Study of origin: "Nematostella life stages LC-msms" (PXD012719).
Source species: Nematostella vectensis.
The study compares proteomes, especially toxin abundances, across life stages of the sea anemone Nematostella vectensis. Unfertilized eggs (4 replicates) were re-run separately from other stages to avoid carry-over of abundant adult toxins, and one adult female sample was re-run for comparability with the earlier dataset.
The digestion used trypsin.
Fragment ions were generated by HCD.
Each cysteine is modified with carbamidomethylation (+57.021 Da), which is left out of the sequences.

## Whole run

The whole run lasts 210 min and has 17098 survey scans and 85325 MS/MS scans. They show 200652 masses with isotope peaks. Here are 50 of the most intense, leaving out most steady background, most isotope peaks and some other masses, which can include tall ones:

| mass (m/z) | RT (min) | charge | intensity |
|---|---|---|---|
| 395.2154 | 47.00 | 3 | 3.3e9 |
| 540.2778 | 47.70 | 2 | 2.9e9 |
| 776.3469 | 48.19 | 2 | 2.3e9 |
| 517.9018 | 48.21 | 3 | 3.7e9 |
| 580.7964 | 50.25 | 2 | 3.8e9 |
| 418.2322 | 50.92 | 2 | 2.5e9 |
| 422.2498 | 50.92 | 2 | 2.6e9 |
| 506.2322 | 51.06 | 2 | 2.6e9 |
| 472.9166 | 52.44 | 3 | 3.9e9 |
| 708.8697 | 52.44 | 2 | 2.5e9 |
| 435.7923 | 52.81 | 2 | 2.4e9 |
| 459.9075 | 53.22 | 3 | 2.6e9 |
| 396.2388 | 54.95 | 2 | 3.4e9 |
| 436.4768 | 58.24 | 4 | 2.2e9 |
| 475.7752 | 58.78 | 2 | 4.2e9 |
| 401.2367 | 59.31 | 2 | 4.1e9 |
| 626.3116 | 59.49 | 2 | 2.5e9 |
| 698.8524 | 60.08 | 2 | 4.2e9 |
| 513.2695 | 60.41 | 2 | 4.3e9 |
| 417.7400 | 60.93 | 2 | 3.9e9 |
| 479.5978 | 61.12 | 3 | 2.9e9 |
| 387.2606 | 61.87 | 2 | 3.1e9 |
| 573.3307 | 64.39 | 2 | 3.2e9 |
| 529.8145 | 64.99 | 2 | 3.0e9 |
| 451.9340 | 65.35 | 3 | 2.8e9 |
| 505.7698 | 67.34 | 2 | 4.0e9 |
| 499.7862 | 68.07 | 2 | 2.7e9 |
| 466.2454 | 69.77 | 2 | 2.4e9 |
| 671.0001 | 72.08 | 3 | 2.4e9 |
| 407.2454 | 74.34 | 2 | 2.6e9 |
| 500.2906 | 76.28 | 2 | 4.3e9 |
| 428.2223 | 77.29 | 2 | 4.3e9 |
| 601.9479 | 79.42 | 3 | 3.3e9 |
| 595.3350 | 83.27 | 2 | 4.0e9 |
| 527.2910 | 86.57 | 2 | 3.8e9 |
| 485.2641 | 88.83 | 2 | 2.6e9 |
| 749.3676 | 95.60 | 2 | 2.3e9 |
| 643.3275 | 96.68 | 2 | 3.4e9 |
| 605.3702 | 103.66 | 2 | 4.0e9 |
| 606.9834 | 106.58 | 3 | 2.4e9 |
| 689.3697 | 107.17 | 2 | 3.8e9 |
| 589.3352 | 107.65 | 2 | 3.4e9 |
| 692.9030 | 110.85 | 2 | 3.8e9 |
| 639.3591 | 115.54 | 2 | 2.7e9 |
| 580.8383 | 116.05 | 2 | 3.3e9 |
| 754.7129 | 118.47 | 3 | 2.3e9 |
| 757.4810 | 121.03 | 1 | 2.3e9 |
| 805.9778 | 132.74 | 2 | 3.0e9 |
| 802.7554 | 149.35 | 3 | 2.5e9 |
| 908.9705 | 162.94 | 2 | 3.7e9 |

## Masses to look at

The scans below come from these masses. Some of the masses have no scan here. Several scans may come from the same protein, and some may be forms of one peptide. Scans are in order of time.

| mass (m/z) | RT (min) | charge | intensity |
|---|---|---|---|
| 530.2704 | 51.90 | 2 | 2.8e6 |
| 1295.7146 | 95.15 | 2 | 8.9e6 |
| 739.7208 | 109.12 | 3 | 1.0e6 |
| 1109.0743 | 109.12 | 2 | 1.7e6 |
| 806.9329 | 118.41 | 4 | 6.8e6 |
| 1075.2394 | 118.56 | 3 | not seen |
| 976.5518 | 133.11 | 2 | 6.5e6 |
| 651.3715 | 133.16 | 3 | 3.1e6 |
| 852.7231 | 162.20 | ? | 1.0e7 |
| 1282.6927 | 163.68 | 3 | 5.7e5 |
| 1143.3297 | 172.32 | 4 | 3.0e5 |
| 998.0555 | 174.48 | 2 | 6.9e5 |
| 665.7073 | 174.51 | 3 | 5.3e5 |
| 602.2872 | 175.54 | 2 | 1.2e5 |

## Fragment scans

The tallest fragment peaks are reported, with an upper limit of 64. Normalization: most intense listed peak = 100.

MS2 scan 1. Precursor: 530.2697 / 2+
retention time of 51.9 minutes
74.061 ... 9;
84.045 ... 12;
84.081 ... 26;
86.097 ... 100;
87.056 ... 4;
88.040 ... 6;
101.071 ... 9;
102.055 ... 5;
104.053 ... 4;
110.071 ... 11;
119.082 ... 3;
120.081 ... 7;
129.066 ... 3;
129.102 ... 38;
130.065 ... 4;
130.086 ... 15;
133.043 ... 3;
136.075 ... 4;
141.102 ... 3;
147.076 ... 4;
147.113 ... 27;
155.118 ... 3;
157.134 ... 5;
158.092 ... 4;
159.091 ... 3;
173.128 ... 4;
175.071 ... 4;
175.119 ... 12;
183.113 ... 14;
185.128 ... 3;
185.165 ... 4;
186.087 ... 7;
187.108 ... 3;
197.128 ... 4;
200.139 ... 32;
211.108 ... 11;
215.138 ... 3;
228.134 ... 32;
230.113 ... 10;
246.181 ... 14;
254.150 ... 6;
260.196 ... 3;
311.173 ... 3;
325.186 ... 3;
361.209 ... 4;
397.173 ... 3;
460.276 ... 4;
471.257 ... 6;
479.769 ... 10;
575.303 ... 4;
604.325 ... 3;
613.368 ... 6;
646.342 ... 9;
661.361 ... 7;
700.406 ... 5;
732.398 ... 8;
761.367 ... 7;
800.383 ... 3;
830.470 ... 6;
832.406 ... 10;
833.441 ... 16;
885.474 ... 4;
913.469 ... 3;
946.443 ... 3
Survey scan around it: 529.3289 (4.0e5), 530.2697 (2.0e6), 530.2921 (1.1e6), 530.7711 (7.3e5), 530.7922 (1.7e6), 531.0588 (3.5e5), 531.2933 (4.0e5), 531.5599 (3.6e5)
Fragment matches:
imm. K-NH3 84.081
imm. L/I 86.097
imm. N 87.056
imm. D 88.040
y1-H2O 129.102
y1-NH3 130.086
y1 147.113
internal-NA-CO 158.092
internal-NA 186.087
a2 200.139
b2-NH3 211.108
b2 228.134
y2 246.181
y3 361.209
b4-NH3 397.173
y4 460.276
y5 575.303
y6 646.342
y7 761.367
y8 832.406
y9 946.443
Peptide candidates:
1. LNADADVDVK 99%

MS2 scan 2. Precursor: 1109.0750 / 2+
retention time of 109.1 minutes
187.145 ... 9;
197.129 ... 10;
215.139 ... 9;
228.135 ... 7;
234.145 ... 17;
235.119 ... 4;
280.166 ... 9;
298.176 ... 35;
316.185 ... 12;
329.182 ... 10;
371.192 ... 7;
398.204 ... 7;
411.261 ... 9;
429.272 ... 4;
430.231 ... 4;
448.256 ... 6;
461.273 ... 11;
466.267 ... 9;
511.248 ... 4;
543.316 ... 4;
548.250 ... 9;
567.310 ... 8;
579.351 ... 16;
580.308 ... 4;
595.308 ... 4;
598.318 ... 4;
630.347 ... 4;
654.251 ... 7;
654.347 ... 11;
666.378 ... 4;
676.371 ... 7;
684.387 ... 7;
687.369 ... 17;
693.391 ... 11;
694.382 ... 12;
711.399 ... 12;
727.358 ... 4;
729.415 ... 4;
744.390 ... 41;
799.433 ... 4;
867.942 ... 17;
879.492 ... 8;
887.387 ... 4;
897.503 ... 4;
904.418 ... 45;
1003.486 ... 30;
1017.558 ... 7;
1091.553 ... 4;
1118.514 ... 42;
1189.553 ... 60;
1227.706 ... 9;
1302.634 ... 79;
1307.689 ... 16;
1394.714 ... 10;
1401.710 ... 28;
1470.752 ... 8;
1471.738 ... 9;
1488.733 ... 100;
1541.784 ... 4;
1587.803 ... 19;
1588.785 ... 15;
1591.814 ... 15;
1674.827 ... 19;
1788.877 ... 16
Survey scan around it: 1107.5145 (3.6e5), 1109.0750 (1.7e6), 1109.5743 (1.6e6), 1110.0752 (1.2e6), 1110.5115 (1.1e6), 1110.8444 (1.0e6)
Fragment matches:
a2 187.145
b2-H2O 197.129
b2 215.139
internal-LN 228.135
y2 234.145
b3-H2O 298.176
b3 316.185
internal-TLN 329.182
b4-H2O 411.261
b4 429.272
internal-TTLN 430.231
y4 461.273
b5 543.316
b6 630.347
y6 687.369
b7-H2O 711.399
y7-NH3 727.358
b7 729.415
y7 744.390
y8-NH3 887.387
b9-H2O 897.503
y8 904.418
y9 1003.486
y10 1118.514
y11 1189.553
y12 1302.634
y13 1401.710
y14 1488.733
y15 1587.803
y16 1674.827
y17 1788.877
Peptide candidates:
1. LTTLNSVSVLADVCGPENISK 99%

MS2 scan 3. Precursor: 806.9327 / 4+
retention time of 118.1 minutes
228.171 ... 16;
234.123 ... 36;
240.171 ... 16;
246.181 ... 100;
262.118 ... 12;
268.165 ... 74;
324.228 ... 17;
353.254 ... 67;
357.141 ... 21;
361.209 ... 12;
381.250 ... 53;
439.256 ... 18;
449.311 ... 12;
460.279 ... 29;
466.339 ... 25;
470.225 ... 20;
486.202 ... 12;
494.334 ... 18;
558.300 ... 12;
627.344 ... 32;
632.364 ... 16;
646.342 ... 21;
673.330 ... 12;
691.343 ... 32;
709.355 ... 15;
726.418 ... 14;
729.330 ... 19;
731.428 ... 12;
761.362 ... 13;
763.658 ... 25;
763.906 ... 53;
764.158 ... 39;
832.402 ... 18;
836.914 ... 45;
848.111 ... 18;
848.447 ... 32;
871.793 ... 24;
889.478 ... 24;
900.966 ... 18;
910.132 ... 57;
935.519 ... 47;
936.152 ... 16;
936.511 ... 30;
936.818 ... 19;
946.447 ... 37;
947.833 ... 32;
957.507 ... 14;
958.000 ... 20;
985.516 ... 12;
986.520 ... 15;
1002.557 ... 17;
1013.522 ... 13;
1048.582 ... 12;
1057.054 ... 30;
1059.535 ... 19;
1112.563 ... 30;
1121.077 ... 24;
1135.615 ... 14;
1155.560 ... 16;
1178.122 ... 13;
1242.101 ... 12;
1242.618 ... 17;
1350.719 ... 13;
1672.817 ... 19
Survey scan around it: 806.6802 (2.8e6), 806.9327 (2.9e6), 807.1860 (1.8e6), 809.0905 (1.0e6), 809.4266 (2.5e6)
Fragment matches:
y2-H2O 228.171
a3 240.171
y2 246.181
b3 268.165
internal-PLL 324.228
a4 353.254
y3 361.209
b4 381.250
internal-PLLD 439.256
y4 460.279
a5 466.339
internal-PCLD 486.202
b5 494.334
y6 646.342
y7 761.362
y28(4+) 763.658
y28(4+) iso1 763.906
y28(4+) iso2 764.158
y8 832.402
y15(2+) 836.914
y23(3+) 848.111
y23(3+) iso1 848.447
y24(3+) 871.793
y16(2+) 900.966
y25(3+) 910.132
y9 946.447
y26(3+) 947.833
y17(2+) 957.507
y27(3+) 985.516
y19(2+) 1057.054
y10 1059.535
y20-NH3(2+) 1112.563
y20(2+) 1121.077
y15 1672.817
Peptide candidates:
1. IGPLLDASTIQAQIKPCLDKLNADADVDVK isolated at M+3 95%

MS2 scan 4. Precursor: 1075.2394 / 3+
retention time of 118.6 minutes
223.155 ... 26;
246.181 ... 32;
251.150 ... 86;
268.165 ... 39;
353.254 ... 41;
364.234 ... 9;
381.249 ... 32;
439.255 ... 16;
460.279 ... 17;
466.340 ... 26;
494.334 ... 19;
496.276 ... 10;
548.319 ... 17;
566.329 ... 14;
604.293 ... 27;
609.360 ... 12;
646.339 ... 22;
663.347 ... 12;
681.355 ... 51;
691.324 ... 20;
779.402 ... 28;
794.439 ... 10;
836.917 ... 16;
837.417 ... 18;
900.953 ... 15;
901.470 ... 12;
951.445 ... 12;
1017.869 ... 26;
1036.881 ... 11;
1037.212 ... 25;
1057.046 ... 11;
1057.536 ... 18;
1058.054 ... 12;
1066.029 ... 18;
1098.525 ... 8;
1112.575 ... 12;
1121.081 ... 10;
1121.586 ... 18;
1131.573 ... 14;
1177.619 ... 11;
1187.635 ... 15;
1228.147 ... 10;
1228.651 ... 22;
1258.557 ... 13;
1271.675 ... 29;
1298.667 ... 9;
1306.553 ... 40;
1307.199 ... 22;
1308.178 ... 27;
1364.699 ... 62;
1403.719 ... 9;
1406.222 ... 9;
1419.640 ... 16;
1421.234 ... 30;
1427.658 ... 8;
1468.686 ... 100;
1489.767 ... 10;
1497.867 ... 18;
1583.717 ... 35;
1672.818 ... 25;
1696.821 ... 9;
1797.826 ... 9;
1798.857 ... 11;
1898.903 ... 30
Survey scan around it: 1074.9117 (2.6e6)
Fragment matches:
y2 246.181
b3 268.165
a4 353.254
b4 381.249
internal-PLLD 439.255
y4 460.279
a5 466.340
b5 494.334
b6 609.360
y6 646.339
y15(2+) 836.917
y15(2+) iso1 837.417
y16(2+) 900.953
y28(3+) 1017.869
y29(3+) 1036.881
y29(3+) iso1 1037.212
y19(2+) 1057.046
y20-NH3(2+) 1112.575
y20(2+) 1121.081
y20(2+) iso1 1121.586
y21(2+) 1177.619
y11 1187.635
y22(2+) 1228.147
y22(2+) iso1 1228.651
y23(2+) 1271.675
y24-NH3(2+) 1298.667
y24(2+) 1307.199
y25(2+) 1364.699
y26(2+) 1421.234
y15 1672.818
Peptide candidates:
1. IGPLLDASTIQAQIKPCLDKLNADADVDVK isolated at M+2 99%

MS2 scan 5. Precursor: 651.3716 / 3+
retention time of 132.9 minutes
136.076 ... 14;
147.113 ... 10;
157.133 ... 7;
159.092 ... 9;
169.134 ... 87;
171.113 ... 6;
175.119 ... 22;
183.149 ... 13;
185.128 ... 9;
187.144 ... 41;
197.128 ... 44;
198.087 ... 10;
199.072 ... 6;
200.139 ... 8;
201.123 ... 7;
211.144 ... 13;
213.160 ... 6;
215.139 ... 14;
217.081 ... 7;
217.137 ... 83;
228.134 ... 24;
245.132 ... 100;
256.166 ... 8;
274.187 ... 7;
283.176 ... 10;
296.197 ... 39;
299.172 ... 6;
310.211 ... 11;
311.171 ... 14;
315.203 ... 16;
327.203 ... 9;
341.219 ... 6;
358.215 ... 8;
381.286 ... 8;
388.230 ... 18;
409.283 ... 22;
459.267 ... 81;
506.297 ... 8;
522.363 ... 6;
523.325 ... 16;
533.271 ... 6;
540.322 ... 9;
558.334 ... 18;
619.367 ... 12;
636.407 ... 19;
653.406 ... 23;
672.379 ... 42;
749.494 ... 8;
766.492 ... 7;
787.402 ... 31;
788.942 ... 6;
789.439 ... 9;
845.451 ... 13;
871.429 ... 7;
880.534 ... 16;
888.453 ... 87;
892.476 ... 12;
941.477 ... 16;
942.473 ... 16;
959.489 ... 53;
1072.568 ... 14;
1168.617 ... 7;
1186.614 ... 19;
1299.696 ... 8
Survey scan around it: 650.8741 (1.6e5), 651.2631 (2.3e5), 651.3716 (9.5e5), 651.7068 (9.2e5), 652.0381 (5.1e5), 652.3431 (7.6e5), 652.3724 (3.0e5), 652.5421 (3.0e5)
Fragment matches:
internal-LA-CO 157.133
internal-PV-CO 169.134
internal-VA 171.113
y1 175.119
internal-LP-CO 183.149
internal-LA 185.128
internal-PV 197.128
internal-TD-H2O 199.072
internal-LN-CO 200.139
internal-LP 211.144
internal-VL 213.160
internal-TD 217.081
a2 217.137
internal-LN 228.134
b2 245.132
y2 274.187
internal-PVV 296.197
internal-NLA 299.172
internal-LPV 310.211
internal-VLN 327.203
internal-LNL 341.219
b3 358.215
y3 388.230
internal-LPVV 409.283
y4 459.267
internal-PVVLN 523.325
y5 558.334
internal-PVVLNL 636.407
b6 653.406
y6 672.379
b7 766.492
y7 787.402
y15-H2O(2+) 788.942
y15-NH3(2+) 789.439
y8-NH3 871.429
b8 880.534
y8 888.453
y9-H2O 941.477
y9-NH3 942.473
y9 959.489
y10 1072.568
y11-H2O 1168.617
y11 1186.614
y12 1299.696
Peptide candidates:
1. LMLPVVLNLATDNVANVR 99%

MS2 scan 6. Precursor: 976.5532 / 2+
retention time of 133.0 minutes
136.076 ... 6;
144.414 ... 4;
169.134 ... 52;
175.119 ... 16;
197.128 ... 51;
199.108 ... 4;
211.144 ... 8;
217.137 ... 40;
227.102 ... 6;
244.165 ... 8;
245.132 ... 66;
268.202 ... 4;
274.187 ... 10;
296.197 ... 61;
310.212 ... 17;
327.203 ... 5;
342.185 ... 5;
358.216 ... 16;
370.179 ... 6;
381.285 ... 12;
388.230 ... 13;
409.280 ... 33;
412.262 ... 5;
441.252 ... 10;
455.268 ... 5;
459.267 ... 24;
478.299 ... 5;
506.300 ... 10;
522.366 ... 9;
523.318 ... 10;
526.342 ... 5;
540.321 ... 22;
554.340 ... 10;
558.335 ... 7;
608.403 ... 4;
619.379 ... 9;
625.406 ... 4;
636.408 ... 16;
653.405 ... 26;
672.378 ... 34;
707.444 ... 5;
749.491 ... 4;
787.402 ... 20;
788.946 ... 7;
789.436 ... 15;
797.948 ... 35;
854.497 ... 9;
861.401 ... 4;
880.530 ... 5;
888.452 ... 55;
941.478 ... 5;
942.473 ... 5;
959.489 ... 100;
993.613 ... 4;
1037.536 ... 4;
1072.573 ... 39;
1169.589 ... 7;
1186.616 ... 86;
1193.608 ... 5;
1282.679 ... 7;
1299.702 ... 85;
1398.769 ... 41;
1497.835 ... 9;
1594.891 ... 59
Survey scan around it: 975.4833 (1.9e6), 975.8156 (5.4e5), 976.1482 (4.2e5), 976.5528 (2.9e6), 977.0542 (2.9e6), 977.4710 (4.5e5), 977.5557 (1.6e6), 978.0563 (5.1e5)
The same neutral mass as scan 5, at another charge and at about the same time. Shared peaks include scan 5's y5, y6, y7, y8, y9, y10, y11 and y12.
Fragment matches:
internal-PV-CO 169.134
y1 175.119
internal-PV 197.128
internal-LP 211.144
a2 217.137
b2 245.132
y2 274.187
internal-PVV 296.197
internal-LPV 310.212
internal-VLN 327.203
internal-MLP 342.185
b3 358.216
y3 388.230
internal-LPVV 409.280
internal-MLPV 441.252
b4 455.268
y4 459.267
a5 526.342
b5 554.340
y5 558.335
a6 625.406
internal-PVVLNL 636.408
b6 653.405
y6 672.378
y7 787.402
y15-H2O(2+) 788.946
y15-NH3(2+) 789.436
y15(2+) 797.948
y16(2+) 854.497
b8 880.530
y8 888.452
y9-H2O 941.478
y9-H2O iso1 942.473
y9 959.489
b9 993.613
y10 1072.573
y11-NH3 1169.589
y11 1186.616
y12-NH3 1282.679
y12 1299.702
y13 1398.769
y14 1497.835
y15 1594.891
Peptide candidates:
1. LMLPVVLNLATDNVANVR 99%

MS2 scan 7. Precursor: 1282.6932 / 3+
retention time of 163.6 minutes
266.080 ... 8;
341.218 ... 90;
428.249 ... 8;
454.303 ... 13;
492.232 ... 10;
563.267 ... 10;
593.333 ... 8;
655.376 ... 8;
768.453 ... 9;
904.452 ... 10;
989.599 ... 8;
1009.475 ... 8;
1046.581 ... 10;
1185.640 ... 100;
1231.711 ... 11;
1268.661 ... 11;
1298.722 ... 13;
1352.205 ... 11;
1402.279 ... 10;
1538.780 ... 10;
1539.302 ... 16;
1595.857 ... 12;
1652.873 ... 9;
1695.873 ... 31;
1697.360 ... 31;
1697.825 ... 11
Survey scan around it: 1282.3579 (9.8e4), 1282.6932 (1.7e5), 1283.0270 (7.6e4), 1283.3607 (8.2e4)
Fragment matches:
b3 341.218
internal-NIIS 428.249
b4 454.303
y4 492.232
y5 563.267
y11(2+) 593.333
b6 655.376
b7 768.453
y8 904.452
y19(2+) 1046.581
y11 1185.640
y12 1298.722
y28(2+) 1538.780
y31(2+) 1695.873
Peptide candidates:
1. LNIISNLDCVNQVIGVHQLSQSLLPAIVELAEDTK isolated at M+2 80%
2. LNIISNLDCVN(+0.98)QVIGVHQLSQSLLPAIVELAEDTK isolated at M+1 5%
Either deamidation, or the instrument picked a heavier isotope.

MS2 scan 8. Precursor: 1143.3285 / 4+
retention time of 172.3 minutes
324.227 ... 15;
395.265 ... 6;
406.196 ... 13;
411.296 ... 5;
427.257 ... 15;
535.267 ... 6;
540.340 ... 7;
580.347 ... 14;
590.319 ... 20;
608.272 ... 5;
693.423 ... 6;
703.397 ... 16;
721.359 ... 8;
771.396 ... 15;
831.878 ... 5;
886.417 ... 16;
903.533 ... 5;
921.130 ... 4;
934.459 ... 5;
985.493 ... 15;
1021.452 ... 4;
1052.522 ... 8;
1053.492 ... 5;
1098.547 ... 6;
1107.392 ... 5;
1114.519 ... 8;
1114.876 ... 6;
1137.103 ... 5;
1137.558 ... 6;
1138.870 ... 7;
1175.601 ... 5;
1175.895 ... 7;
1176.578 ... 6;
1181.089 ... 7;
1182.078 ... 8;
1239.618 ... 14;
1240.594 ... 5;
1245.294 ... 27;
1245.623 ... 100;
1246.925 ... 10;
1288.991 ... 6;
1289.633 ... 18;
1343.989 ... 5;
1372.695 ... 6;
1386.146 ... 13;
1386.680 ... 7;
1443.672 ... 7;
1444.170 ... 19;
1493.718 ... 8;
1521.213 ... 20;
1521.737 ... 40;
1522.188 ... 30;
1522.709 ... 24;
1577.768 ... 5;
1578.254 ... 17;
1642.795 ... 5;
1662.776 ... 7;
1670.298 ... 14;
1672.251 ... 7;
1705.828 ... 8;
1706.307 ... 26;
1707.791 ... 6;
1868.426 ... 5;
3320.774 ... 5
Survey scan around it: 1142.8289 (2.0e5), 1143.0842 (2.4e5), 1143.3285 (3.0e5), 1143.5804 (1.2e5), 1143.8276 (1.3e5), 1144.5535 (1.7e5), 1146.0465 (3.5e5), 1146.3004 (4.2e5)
Fragment matches:
internal-PLL 324.227
internal-PLLA 395.265
internal-IEY 406.196
b4 411.296
internal-AIIE 427.257
y4 535.267
b5 540.340
internal-PLLAGQ 580.347
b6 703.397
y6 771.396
y13(2+) 831.878
y7 886.417
y8 985.493
y17(2+) 1052.522
y29(3+) 1137.558
y19(2+) 1181.089
y32(3+) 1245.294
y32(3+) iso1 1245.623
y33(3+) 1288.991
y25(2+) 1521.213
y26(2+) 1577.768
y13 1662.776
y28(2+) 1670.298
y29(2+) 1705.828
Peptide candidates:
1. LAIIEYMPLLAGQLGVDFFDEKLNTLCMSWLVDHVCSIR isolated at M+3 85%

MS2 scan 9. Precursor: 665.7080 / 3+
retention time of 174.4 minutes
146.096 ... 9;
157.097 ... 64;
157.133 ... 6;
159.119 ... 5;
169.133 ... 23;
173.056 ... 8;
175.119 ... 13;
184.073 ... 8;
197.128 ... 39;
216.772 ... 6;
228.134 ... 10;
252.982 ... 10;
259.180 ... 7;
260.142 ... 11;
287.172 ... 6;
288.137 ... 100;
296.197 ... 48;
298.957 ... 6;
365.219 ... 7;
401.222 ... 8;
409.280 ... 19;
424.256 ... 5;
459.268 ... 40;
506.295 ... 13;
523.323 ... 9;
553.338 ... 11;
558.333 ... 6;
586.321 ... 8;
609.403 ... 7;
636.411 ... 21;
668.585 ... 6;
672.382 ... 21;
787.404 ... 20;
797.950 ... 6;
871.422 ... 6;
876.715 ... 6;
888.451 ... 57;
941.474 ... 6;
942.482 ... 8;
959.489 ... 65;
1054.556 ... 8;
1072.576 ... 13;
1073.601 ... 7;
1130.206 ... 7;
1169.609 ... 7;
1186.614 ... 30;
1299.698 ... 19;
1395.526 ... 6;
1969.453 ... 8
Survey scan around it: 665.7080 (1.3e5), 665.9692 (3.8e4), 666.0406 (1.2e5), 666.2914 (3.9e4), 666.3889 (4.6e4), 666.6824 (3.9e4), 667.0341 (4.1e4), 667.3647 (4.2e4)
Compared with scan 5, this peptide measures about 43.01 Da heavier. The peaks in common include scan 5's y5, y6, y7, y8, y9, y10, y11 and y12. Shifted by that mass: that scan's b2 to 288.137, b3 to 401.222.
Fragment matches:
b1 157.097
internal-PV-CO 169.133
y1 175.119
internal-PV 197.128
internal-LN 228.134
a2 260.142
b2 288.137
internal-PVV 296.197
b3 401.222
internal-LPVV 409.280
y4 459.268
internal-PVVLN 523.323
y5 558.333
internal-PVVLNL 636.411
y6 672.382
y7 787.404
y15(2+) 797.950
y8-NH3 871.422
y8 888.451
y9-H2O 941.474
y9 959.489
y10-H2O 1054.556
y10 1072.576
y11 1186.614
y12 1299.698
Peptide candidates:
1. (+43.01)-LMLPVVLNLATDNVANVR 85%

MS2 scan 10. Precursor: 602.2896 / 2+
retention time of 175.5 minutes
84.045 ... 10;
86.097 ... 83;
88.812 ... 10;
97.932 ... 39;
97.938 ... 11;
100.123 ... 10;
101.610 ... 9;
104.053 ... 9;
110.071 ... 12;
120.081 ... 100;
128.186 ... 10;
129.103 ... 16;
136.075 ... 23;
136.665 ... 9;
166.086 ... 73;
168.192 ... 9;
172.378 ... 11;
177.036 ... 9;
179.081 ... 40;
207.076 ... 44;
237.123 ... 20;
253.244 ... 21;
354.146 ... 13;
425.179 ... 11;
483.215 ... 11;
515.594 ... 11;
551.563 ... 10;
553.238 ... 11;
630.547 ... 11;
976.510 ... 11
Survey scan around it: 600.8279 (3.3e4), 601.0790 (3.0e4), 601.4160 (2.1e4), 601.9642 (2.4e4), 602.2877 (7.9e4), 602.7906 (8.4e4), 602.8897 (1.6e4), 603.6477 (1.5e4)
Fragment matches:
imm. E-H2O 84.045
imm. L/I 86.097
imm. F 120.081
imm. Y 136.075
y1 166.086
a1 179.081
b1 207.076
y2 237.123
b2 354.146
b3 425.179
b4 553.238
Peptide candidates:
1. (+43.01)-YFAQEALTAF 90%

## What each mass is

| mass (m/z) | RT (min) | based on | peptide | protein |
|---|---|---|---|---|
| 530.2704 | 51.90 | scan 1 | LNADADVDVK | Phosphatase PP2A regulatory subunit A/Splicing factor 3B subunit 1-like HEAT repeat domain-containing protein (A7SRI7) |
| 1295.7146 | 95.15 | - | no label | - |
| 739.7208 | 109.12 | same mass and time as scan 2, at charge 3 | LTTLNSVSVLADVCGPENISK | Phosphatase PP2A regulatory subunit A/Splicing factor 3B subunit 1-like HEAT repeat domain-containing protein (A7SRI7) |
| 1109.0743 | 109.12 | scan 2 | LTTLNSVSVLADVCGPENISK | Phosphatase PP2A regulatory subunit A/Splicing factor 3B subunit 1-like HEAT repeat domain-containing protein (A7SRI7) |
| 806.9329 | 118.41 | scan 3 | IGPLLDASTIQAQIKPCLDKLNADADVDVK isolated at M+3 | Phosphatase PP2A regulatory subunit A/Splicing factor 3B subunit 1-like HEAT repeat domain-containing protein (A7SRI7) |
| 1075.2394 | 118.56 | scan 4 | IGPLLDASTIQAQIKPCLDKLNADADVDVK isolated at M+2 | Phosphatase PP2A regulatory subunit A/Splicing factor 3B subunit 1-like HEAT repeat domain-containing protein (A7SRI7) |
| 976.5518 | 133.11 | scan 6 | LMLPVVLNLATDNVANVR | Phosphatase PP2A regulatory subunit A/Splicing factor 3B subunit 1-like HEAT repeat domain-containing protein (A7SRI7) |
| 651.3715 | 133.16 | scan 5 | LMLPVVLNLATDNVANVR | Phosphatase PP2A regulatory subunit A/Splicing factor 3B subunit 1-like HEAT repeat domain-containing protein (A7SRI7) |
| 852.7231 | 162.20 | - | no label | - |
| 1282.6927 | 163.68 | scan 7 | LNIISNLDCVNQVIGVHQLSQSLLPAIVELAEDTK isolated at M+2 (uncertain) | Phosphatase PP2A regulatory subunit A/Splicing factor 3B subunit 1-like HEAT repeat domain-containing protein (A7SRI7) |
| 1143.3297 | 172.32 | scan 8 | LAIIEYMPLLAGQLGVDFFDEKLNTLCMSWLVDHVCSIR isolated at M+3 | Phosphatase PP2A regulatory subunit A/Splicing factor 3B subunit 1-like HEAT repeat domain-containing protein (A7SRI7) |
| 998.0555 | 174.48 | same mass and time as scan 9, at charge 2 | (+43.01)-LMLPVVLNLATDNVANVR | Phosphatase PP2A regulatory subunit A/Splicing factor 3B subunit 1-like HEAT repeat domain-containing protein (A7SRI7) |
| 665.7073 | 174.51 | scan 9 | (+43.01)-LMLPVVLNLATDNVANVR | Phosphatase PP2A regulatory subunit A/Splicing factor 3B subunit 1-like HEAT repeat domain-containing protein (A7SRI7) |
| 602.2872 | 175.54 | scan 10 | (+43.01)-YFAQEALTAF | Phosphatase PP2A regulatory subunit A/Splicing factor 3B subunit 1-like HEAT repeat domain-containing protein (A7SRI7) |

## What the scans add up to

- Scans 1, 2, 3, 4, 5, 6, 7, 8, 9 and 10: 7 peptides of Phosphatase PP2A regulatory subunit A/Splicing factor 3B subunit 1-like HEAT repeat domain-containing protein (NEMVEDRAFT_v1g237453, A7SRI7). These scans cover residues 382-416, 421-459, 499-537 and 547-586 of its 586 residues.